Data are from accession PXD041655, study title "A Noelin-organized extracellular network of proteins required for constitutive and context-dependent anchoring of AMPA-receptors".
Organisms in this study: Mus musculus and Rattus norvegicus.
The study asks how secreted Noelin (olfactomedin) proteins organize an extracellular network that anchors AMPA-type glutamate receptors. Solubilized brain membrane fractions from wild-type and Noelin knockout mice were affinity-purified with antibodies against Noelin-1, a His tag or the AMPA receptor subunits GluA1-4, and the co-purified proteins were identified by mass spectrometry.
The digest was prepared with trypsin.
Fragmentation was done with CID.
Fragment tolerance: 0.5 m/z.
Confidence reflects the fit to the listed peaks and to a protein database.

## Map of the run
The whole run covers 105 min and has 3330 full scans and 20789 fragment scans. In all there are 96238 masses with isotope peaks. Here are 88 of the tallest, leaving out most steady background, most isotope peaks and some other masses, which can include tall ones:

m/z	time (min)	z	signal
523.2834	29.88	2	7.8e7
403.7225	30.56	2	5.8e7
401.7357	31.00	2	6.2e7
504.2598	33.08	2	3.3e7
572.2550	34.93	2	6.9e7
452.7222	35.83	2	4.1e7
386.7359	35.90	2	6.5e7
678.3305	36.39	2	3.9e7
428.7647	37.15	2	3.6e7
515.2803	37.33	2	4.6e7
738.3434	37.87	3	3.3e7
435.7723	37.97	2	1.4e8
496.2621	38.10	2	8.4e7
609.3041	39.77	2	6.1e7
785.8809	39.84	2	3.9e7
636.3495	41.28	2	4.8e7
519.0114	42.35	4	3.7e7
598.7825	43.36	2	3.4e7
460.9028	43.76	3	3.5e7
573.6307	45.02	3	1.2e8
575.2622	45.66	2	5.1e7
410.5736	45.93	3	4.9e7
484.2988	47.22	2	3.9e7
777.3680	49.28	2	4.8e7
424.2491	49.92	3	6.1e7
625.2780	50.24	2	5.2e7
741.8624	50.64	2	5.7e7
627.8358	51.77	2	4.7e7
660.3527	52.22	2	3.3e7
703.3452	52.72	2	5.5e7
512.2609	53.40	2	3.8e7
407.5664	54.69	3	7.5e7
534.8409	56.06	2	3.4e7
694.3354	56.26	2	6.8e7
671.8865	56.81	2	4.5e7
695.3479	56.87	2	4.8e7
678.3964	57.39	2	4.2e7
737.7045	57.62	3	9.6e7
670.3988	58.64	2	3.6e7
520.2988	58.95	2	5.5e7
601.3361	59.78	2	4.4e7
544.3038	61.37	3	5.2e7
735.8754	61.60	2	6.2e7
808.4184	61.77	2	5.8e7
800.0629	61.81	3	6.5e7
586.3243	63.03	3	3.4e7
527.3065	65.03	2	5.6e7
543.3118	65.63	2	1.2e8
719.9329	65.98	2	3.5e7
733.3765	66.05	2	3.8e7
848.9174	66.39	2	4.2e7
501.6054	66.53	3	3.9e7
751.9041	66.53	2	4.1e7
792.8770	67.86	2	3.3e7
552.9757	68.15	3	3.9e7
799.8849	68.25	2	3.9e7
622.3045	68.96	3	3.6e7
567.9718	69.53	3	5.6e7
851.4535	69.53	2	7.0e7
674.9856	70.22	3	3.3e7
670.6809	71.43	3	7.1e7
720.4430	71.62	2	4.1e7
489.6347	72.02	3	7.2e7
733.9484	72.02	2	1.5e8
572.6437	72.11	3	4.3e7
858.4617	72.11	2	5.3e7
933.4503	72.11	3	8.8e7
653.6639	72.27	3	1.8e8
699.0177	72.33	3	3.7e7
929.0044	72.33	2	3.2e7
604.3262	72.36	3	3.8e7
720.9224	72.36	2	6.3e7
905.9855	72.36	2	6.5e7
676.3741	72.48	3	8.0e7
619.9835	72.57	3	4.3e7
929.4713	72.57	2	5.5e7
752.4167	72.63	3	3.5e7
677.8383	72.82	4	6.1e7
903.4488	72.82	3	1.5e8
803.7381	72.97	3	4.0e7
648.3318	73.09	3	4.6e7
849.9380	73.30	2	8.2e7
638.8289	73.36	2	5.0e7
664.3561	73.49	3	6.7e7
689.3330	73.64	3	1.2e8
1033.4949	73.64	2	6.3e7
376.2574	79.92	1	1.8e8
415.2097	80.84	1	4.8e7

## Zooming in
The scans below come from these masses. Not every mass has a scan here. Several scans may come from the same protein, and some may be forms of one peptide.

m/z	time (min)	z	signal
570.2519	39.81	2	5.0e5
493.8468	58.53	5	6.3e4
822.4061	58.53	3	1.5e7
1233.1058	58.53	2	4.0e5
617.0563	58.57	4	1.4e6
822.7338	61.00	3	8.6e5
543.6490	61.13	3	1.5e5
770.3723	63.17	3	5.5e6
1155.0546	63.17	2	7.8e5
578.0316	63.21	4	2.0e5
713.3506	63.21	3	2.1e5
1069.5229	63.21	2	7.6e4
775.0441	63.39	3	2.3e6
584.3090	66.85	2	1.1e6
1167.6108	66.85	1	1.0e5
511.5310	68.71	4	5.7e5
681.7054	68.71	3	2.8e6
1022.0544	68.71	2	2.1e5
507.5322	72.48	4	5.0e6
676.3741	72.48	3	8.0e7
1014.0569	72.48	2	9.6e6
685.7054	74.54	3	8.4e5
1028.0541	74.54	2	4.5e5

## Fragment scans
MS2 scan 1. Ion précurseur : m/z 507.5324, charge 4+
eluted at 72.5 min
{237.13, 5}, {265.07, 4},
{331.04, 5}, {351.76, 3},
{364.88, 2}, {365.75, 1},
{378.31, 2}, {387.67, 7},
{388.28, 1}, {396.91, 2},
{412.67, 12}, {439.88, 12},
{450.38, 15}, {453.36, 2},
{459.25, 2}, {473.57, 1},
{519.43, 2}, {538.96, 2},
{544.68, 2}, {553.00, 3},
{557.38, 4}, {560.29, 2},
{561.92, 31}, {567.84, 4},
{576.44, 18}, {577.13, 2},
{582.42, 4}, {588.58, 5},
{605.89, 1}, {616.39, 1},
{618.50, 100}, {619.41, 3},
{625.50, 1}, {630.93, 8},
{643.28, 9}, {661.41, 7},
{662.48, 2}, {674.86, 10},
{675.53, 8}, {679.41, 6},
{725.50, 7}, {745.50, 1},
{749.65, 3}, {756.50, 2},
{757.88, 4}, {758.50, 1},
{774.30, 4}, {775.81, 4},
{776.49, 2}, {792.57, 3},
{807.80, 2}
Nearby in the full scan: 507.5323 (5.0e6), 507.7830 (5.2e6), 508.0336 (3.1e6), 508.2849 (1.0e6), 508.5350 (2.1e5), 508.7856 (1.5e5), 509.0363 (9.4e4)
Suggested sequence: TYIVTTILEDPYVMLKK
P(correct): 99%
Source protein: Glutamate receptor 1 (Gria1, P23818)
Peak labels:
237.13  a2
265.07  b2
412.67  y10³⁺
439.88  y7²⁺
450.38  y11³⁺
453.36  b8²⁺
459.25  b4-H2O
519.43  y4
560.29  b5-H2O
561.92  y9²⁺
618.50  y5 or y10²⁺
661.41  b6-H2O
662.48  b6-H2O+i
674.86  y11²⁺
679.41  b6
725.50  y12²⁺
792.57  b7

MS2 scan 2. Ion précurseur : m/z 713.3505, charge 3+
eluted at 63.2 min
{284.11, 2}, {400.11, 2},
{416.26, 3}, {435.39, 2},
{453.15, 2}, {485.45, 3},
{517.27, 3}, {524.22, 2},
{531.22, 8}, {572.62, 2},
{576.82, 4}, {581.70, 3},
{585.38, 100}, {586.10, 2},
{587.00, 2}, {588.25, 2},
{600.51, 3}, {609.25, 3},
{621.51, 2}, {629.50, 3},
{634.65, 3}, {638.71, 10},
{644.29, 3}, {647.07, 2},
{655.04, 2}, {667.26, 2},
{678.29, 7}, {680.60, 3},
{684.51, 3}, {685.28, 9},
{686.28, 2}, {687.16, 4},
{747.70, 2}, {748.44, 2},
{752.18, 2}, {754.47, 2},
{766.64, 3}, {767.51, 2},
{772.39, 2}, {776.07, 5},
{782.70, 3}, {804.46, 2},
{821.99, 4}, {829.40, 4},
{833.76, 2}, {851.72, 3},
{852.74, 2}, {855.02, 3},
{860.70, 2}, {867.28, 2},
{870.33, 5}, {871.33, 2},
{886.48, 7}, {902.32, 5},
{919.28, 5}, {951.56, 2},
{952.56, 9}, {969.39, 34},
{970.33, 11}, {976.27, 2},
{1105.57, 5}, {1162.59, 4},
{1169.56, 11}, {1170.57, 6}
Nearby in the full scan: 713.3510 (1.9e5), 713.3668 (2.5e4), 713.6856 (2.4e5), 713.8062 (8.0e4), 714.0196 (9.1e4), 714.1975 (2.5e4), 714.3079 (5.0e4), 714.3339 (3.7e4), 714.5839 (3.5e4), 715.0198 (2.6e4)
Suggested sequence: AGDC(+57.02)LANPAVPWGQGIDIQR
P(correct): 90%
Source protein: Glutamate receptor 1 (Gria1, P23818)
Peak labels:
416.26  y3
517.27  b5
531.22  y4
585.38  y10²⁺
588.25  b6
644.29  y5
685.28  b7-NH3
686.28  b7-NH3+i
776.07  y14²⁺
829.40  y7
870.33  b9
871.33  b9+i
886.48  y8
969.39  b10
970.33  b10+i
1169.56  y10
1170.57  y10+i

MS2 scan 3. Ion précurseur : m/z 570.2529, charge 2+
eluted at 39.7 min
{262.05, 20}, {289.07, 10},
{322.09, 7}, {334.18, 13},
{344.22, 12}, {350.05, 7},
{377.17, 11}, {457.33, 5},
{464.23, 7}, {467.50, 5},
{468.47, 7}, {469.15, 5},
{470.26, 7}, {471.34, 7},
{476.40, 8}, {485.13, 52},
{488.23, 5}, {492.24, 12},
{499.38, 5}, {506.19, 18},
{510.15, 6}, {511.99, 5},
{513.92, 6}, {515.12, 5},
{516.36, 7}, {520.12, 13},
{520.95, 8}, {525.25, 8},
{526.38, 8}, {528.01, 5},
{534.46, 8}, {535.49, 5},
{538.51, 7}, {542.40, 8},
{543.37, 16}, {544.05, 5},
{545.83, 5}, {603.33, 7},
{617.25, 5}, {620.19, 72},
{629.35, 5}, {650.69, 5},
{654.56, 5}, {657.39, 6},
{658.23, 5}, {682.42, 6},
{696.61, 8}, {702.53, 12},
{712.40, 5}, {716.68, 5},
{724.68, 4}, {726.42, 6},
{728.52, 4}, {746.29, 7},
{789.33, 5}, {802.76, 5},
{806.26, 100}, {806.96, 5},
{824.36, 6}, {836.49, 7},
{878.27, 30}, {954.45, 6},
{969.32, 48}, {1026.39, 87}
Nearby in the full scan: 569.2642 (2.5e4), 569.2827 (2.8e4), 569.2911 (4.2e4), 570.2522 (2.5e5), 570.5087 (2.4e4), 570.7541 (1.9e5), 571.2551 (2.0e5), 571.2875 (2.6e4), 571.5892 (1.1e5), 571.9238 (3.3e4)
Suggested sequence: IGYWNEDDK
P(correct): 99%
Source protein: Glutamate receptor 1 (Gria1, P23818)
Peak labels:
262.05  y2
334.18  b3
377.17  y3
485.13  y7²⁺
488.23  y4-H2O
492.24  a4
506.19  y4
520.12  b4
617.25  b5-NH3
620.19  y5
746.29  b6-NH3
789.33  y6-NH3
806.26  y6
878.27  b7
969.32  y7
1026.39  y8

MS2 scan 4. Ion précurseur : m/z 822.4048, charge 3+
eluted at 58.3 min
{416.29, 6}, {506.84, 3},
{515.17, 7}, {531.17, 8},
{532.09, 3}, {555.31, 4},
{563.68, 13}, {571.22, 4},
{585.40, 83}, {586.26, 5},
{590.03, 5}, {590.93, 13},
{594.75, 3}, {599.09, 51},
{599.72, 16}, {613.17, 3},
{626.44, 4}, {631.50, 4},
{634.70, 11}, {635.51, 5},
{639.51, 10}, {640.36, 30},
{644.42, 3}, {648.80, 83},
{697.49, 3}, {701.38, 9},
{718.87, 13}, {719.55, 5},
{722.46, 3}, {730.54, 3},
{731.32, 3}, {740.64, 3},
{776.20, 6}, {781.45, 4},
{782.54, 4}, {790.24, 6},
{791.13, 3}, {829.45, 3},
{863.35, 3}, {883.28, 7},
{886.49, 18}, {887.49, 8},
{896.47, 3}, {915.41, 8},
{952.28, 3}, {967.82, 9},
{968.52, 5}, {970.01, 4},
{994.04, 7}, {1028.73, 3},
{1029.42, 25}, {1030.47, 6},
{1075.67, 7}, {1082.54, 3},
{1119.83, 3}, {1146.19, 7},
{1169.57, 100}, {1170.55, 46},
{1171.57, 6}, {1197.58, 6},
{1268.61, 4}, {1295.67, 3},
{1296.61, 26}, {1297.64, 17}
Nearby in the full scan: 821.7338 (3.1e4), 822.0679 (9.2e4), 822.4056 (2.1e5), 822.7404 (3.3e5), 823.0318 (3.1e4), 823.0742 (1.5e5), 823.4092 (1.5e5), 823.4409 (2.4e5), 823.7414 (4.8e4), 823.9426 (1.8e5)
Against scan 2, this peptide measures about 327.16 Da heavier. Recurring here: that scan's y3, y5, y7, y8, y10 and y10²⁺. Shifted by that mass: that scan's b6 to 915.41 (b9 here), b9 to 1197.58 (b12 here), b10 to 1296.61 (b13 here).
Suggested sequence: RGNAGDC(+57.02)LANPAVPWGQGIDIQR
P(correct): 99%
Source protein: Glutamate receptor 1 (Gria1, P23818)
Peak labels:
416.29  y3
515.17  b10²⁺
563.68  b11²⁺
571.22  b6
585.40  y10²⁺
599.09  b12²⁺
634.70  y11²⁺
644.42  y5
648.80  b13²⁺
697.49  b14²⁺
701.38  y6
718.87  y13²⁺
731.32  b7
829.45  y7
886.49  y8
887.49  y8+i
915.41  b9
967.82  b19²⁺
1029.42  b10
1030.47  b10+i
1169.57  y10
1170.55  y10+i
1197.58  b12
1268.61  y11
1296.61  b13
1297.64  b13+i

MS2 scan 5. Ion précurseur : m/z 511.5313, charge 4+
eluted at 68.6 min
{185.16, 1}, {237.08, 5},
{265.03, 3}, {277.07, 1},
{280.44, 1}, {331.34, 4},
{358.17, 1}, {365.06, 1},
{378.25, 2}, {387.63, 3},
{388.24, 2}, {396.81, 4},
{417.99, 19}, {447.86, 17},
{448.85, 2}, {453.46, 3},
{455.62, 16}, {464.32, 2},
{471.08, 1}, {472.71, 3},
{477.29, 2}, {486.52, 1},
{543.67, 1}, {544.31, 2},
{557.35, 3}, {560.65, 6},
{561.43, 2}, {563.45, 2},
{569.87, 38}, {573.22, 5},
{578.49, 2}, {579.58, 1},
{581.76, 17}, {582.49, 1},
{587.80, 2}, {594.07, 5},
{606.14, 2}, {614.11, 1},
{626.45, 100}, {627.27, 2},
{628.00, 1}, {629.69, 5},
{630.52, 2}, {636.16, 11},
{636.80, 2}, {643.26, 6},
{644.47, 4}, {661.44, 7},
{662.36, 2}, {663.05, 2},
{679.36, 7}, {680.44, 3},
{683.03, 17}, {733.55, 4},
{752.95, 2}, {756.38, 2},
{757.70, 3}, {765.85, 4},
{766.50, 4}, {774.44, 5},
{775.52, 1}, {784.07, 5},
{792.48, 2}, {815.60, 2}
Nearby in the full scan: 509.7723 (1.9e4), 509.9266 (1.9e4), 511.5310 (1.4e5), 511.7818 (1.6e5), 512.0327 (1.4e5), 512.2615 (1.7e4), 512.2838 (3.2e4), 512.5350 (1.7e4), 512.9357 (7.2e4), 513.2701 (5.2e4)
Compared with scan 1, the neutral mass is about 16.00 Da heavier. Shared peaks include scan 1's b2, b6, b7 and b8²⁺. Moved by the same mass, divided by the ion's charge: that scan's y7²⁺ to 447.86, y9²⁺ to 569.87, y10³⁺ to 417.99, y11²⁺ to 683.03, y11³⁺ to 455.62.
Suggested sequence: TYIVTTILEDPYVM(+15.99)LKK
P(correct): 99%
Source protein: Glutamate receptor 1 (Gria1, P23818)
Peak labels:
237.08  a2
265.03  b2
417.99  y10³⁺
447.86  y7²⁺
453.46  b8²⁺
455.62  y11³⁺
569.87  y9²⁺
626.45  y10²⁺
661.44  b6-H2O
662.36  b6-H2O+i
679.36  b6
680.44  b6+i
683.03  y11²⁺
733.55  y12²⁺
774.44  b7-H2O
775.52  b7-H2O+i
784.07  y13²⁺
792.48  b7

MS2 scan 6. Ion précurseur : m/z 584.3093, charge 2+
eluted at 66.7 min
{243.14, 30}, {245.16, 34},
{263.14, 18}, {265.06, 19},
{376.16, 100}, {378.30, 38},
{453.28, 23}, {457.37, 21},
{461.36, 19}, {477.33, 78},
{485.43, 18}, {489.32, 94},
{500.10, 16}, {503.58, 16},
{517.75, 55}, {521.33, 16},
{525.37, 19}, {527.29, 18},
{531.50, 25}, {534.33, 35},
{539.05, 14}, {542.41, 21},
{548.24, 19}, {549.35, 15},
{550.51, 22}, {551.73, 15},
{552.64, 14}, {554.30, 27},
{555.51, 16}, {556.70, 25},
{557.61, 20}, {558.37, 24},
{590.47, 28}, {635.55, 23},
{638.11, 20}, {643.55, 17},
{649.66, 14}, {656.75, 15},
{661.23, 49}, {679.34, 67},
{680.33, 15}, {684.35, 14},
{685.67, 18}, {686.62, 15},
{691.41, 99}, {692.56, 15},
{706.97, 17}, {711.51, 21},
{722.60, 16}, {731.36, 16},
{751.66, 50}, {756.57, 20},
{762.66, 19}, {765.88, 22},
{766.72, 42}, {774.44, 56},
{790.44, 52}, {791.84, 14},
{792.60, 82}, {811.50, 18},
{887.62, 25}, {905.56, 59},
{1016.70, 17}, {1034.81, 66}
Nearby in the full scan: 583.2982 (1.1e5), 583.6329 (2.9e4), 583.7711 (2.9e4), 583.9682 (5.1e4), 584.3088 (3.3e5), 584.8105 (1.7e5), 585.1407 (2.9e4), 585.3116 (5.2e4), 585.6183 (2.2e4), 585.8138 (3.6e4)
Compared with scan 1, this peptide measures about 859.50 Da lighter. Recurring here: that scan's b2, b6 and b7.
Suggested sequence: TYIVTTILED
P(correct): 99%
Source protein: Glutamate receptor 1 (Gria1, P23818)
Peak labels:
245.16  y2-H2O
263.14  y2
265.06  b2
376.16  y3
378.30  b3
477.33  b4
489.32  y4
590.47  y5
679.34  b6
680.33  b6+i
691.41  y6
692.56  y6+i
790.44  y7
792.60  b7
887.62  b8-H2O
905.56  b8
1016.70  b9-H2O

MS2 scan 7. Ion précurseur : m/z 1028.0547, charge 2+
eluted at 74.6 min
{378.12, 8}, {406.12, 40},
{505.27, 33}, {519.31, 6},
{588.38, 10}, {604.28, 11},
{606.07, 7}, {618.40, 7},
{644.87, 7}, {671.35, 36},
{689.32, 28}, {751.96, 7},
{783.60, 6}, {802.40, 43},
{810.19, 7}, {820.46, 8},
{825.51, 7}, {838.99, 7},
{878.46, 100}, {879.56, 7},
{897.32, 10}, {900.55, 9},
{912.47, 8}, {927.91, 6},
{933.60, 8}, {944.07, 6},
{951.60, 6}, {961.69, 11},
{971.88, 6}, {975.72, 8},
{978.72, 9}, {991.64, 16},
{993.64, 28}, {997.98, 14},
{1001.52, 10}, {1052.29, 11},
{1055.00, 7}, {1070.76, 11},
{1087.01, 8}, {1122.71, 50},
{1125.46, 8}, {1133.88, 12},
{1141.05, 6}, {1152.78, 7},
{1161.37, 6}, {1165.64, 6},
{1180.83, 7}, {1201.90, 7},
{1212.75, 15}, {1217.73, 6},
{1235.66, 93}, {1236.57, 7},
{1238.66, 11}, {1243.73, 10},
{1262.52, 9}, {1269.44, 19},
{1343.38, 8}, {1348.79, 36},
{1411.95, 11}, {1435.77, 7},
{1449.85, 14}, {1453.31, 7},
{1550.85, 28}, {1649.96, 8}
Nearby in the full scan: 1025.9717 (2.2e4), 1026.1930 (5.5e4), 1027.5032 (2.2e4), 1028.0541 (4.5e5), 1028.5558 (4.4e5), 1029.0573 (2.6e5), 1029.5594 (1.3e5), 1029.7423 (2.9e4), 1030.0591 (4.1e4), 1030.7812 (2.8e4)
Suggested sequence: (+27.99)-TYIVTTILEDPYVMLKK
P(correct): 70%
Runners-up: T(+27.99)YIVTTILEDPYVMLKK [15%]
The doubt is over which residue is modified.
Source protein: Glutamate receptor 1 (Gria1, P23818)
Peak labels (top candidate):
378.12  a3
406.12  b3
505.27  b4
519.31  y4
588.38  b5-H2O
618.40  y5
689.32  b6-H2O
802.40  b7-H2O
820.46  b7
825.51  y14²⁺
878.46  y7
879.56  y7+i
933.60  b8
993.64  y8
1122.71  y9
1217.73  y10-H2O
1235.66  y10
1236.57  y10+i
1348.79  y11
1449.85  y12
1550.85  y13
1649.96  y14

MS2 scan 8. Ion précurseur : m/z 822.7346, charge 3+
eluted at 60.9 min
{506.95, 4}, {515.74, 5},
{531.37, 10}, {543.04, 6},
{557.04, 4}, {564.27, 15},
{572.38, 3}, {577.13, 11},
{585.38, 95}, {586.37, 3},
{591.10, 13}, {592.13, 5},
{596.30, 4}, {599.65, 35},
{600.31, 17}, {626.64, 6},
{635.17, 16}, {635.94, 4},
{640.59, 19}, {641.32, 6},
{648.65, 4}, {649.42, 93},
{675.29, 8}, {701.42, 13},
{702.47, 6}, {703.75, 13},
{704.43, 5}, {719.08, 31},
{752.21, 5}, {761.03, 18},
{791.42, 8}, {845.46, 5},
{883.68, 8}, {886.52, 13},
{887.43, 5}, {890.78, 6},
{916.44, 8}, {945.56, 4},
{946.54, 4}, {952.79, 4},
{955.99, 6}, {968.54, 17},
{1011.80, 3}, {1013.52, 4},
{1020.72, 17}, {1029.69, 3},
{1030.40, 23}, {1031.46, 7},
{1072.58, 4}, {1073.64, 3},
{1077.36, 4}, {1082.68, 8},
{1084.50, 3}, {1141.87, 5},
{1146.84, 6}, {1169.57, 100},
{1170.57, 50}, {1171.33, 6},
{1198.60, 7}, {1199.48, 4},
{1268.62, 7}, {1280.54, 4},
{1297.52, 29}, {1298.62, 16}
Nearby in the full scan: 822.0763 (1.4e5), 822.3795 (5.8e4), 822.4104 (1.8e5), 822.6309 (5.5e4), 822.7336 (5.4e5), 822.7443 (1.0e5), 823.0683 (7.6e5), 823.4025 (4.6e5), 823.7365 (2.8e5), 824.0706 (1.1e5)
Relative to scan 4, the neutral mass is about 0.99 Da heavier. Recurring here: that scan's y6, y8, y10, y10²⁺, y11, y11²⁺ and y13²⁺.
Suggested sequence: RGN(+0.98)AGDC(+57.02)LANPAVPWGQGIDIQR
P(correct): 90%
Source protein: Glutamate receptor 1 (Gria1, P23818)
Peak labels:
531.37  y4
564.27  b11²⁺
572.38  b6
585.38  y10²⁺
599.65  b12²⁺
635.17  y11²⁺
640.59  b13-H2O²⁺
649.42  b13²⁺
701.42  y6
702.47  y6+i
719.08  y13²⁺
845.46  b8
886.52  y8
887.43  y8+i
916.44  b9
968.54  b19²⁺
1030.40  b10
1031.46  b10+i
1072.58  y9
1073.64  y9+i
1082.68  b21²⁺
1169.57  y10
1170.57  y10+i
1198.60  b12
1199.48  b12+i
1268.62  y11
1297.52  b13
1298.62  b13+i

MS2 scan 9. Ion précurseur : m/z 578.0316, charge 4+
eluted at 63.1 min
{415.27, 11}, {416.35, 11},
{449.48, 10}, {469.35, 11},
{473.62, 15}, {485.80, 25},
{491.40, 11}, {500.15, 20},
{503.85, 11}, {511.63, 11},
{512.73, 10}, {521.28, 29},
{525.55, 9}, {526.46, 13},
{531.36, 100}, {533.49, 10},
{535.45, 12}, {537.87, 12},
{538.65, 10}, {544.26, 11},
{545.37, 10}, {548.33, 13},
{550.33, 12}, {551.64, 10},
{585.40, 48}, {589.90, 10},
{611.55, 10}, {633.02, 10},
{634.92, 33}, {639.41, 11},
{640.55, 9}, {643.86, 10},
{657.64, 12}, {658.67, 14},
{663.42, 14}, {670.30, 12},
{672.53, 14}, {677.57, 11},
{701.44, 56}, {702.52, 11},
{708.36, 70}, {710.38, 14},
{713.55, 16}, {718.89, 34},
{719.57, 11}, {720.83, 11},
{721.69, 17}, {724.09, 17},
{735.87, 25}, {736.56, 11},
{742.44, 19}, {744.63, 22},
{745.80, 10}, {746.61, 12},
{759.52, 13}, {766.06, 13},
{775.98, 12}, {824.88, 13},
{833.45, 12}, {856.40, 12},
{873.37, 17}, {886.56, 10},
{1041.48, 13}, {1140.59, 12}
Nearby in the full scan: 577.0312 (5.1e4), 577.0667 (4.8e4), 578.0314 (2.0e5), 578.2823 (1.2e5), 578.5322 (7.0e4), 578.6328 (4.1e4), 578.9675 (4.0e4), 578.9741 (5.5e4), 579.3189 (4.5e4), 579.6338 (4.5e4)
Against scan 4, this peptide measures about 156.10 Da lighter. Shared peaks include scan 4's y3, y6, y8, y10²⁺, y11²⁺ and y13²⁺. Shifted by that mass, divided by the ion's charge: scan 4's b10 to 873.37 (b9 here), b12 to 1041.48 (b11 here), b12²⁺ to 521.28 (b11²⁺ here), b13 to 1140.59 (b12 here).
Suggested sequence: GNAGDC(+57.02)LANPAVPWGQGIDIQR
P(correct): 90%
Source protein: Glutamate receptor 1 (Gria1, P23818)
Peak labels:
415.27  b5 or y7²⁺
416.35  y3
521.28  b11²⁺
531.36  y4
585.40  y10²⁺
634.92  y11²⁺
670.30  b7-H2O or y12²⁺
701.44  y6
702.52  y6+i
718.89  y13²⁺
775.98  y14²⁺
833.45  b17²⁺
856.40  b9-NH3
873.37  b9
886.56  y8
1041.48  b11
1140.59  b12

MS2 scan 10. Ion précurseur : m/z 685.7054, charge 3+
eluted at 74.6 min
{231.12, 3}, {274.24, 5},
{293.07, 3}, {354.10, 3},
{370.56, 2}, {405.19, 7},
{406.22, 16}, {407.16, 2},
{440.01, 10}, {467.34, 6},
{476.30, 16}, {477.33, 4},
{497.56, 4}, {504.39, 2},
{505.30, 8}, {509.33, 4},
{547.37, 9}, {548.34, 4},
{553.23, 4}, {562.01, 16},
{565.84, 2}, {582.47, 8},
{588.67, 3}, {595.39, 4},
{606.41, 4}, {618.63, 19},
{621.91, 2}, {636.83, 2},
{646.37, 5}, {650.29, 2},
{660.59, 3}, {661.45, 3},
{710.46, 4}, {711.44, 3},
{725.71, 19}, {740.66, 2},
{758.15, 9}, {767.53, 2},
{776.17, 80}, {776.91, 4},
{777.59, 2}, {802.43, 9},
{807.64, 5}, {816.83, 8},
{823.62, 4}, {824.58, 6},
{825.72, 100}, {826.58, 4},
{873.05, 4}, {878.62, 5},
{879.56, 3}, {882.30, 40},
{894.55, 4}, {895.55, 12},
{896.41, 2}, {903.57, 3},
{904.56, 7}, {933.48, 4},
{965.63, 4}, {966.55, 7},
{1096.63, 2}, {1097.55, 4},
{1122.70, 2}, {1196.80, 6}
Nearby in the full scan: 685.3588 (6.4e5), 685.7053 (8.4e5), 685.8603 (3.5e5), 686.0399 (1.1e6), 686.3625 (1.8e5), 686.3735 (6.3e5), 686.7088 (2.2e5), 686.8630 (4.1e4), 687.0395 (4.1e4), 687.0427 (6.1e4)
Relative to scan 1, this peptide measures about 27.99 Da heavier. The peaks in common include that scan's y7²⁺, y9²⁺ and y12²⁺. Shifted by that mass, divided by the ion's charge: scan 1's b2 to 293.07, b8²⁺ to 467.34.
Suggested sequence: (+27.99)-TYIVTTILEDPYVMLKK
P(correct): 50%
Runners-up: T(+27.99)YIVTTILEDPYVMLKK [35%]
The doubt is over which residue is modified.
Source protein: Glutamate receptor 1 (Gria1, P23818)
Peak labels (top candidate):
293.07  b2
406.22  b3
407.16  b3+i
440.01  y7²⁺
467.34  b8²⁺
497.56  y8²⁺
505.30  b4
562.01  y9²⁺
582.47  y15-H2O³⁺
606.41  b5
618.63  y10²⁺ or y5
725.71  y12²⁺
776.17  y13²⁺
802.43  b7-H2O
816.83  y14-H2O²⁺ or y14-NH3²⁺
825.72  y14²⁺
878.62  y7
879.56  y7+i
882.30  y15²⁺
933.48  b8
1122.70  y9

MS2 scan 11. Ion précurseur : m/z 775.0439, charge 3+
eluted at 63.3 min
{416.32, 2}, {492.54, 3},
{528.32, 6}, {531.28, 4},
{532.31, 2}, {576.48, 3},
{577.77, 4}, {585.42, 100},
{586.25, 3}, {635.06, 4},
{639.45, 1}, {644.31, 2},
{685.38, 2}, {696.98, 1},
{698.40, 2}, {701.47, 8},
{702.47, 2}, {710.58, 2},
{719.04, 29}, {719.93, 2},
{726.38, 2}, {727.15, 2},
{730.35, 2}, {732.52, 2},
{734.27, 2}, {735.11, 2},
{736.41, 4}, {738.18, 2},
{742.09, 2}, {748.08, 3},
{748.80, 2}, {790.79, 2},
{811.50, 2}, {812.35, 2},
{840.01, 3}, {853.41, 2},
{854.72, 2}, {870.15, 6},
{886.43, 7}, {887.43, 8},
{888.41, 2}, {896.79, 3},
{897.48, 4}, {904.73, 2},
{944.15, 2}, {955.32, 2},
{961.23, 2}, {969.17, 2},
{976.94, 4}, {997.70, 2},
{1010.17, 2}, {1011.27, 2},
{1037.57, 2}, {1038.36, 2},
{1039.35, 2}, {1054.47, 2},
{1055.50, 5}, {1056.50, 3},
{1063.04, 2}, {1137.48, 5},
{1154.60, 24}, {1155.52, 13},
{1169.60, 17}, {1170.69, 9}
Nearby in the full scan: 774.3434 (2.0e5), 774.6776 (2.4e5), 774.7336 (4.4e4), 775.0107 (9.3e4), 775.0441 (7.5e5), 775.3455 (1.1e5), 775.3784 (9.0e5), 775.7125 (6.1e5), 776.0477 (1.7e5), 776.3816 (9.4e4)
Suggested sequence: GNAGDC(+71.04)LANPAVPWGQGIDIQR
P(correct): 30%
Source protein: Glutamate receptor 1 (Gria1, P23818), if the peptide is right
Peak labels:
416.32  y3
528.32  b11²⁺
531.28  y4
577.77  b12²⁺
585.42  y10²⁺
635.06  y11²⁺
701.47  y6
702.47  y6+i
719.04  y13²⁺
748.08  b15²⁺
886.43  y8
887.43  b9
888.41  b9+i
1055.50  b11
1056.50  b11+i
1154.60  b12
1155.52  b12+i
1169.60  y10
1170.69  y10+i

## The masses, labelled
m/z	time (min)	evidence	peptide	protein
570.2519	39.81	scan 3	IGYWNEDDK	Gria1
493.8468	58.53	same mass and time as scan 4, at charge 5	RGNAGDC(+57.02)LANPAVPWGQGIDIQR	Gria1
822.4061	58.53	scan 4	RGNAGDC(+57.02)LANPAVPWGQGIDIQR	Gria1
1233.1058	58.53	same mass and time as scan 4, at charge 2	RGNAGDC(+57.02)LANPAVPWGQGIDIQR	Gria1
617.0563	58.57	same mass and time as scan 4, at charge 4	RGNAGDC(+57.02)LANPAVPWGQGIDIQR	Gria1
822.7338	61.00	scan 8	RGN(+0.98)AGDC(+57.02)LANPAVPWGQGIDIQR	Gria1
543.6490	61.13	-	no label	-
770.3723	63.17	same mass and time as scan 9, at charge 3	GNAGDC(+57.02)LANPAVPWGQGIDIQR	Gria1
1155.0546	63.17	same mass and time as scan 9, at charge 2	GNAGDC(+57.02)LANPAVPWGQGIDIQR	Gria1
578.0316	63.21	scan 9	GNAGDC(+57.02)LANPAVPWGQGIDIQR	Gria1
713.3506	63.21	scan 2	AGDC(+57.02)LANPAVPWGQGIDIQR	Gria1
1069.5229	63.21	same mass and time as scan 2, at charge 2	AGDC(+57.02)LANPAVPWGQGIDIQR	Gria1
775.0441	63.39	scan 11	GNAGDC(+71.04)LANPAVPWGQGIDIQR (only a guess)	Gria1, if the peptide is right
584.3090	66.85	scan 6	TYIVTTILED	Gria1
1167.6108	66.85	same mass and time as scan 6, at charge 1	TYIVTTILED	Gria1
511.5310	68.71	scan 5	TYIVTTILEDPYVM(+15.99)LKK	Gria1
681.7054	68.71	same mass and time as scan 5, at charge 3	TYIVTTILEDPYVM(+15.99)LKK	Gria1
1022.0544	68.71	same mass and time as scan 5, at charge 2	TYIVTTILEDPYVM(+15.99)LKK	Gria1
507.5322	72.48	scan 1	TYIVTTILEDPYVMLKK	Gria1
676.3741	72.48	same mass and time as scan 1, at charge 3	TYIVTTILEDPYVMLKK	Gria1
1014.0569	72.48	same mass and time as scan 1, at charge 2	TYIVTTILEDPYVMLKK	Gria1
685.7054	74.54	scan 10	(+27.99)-TYIVTTILEDPYVMLKK (site uncertain)	Gria1
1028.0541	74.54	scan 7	(+27.99)-TYIVTTILEDPYVMLKK (site uncertain)	Gria1

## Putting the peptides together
- Scans 1, 2, 3, 4, 5, 6, 7, 8, 9 and 10: 6 peptides of Glutamate receptor 1 (Gria1, P23818). These scans cover residues 317-339, 379-387 and 408-424 of its 907 residues. Scan 11 may belong here too.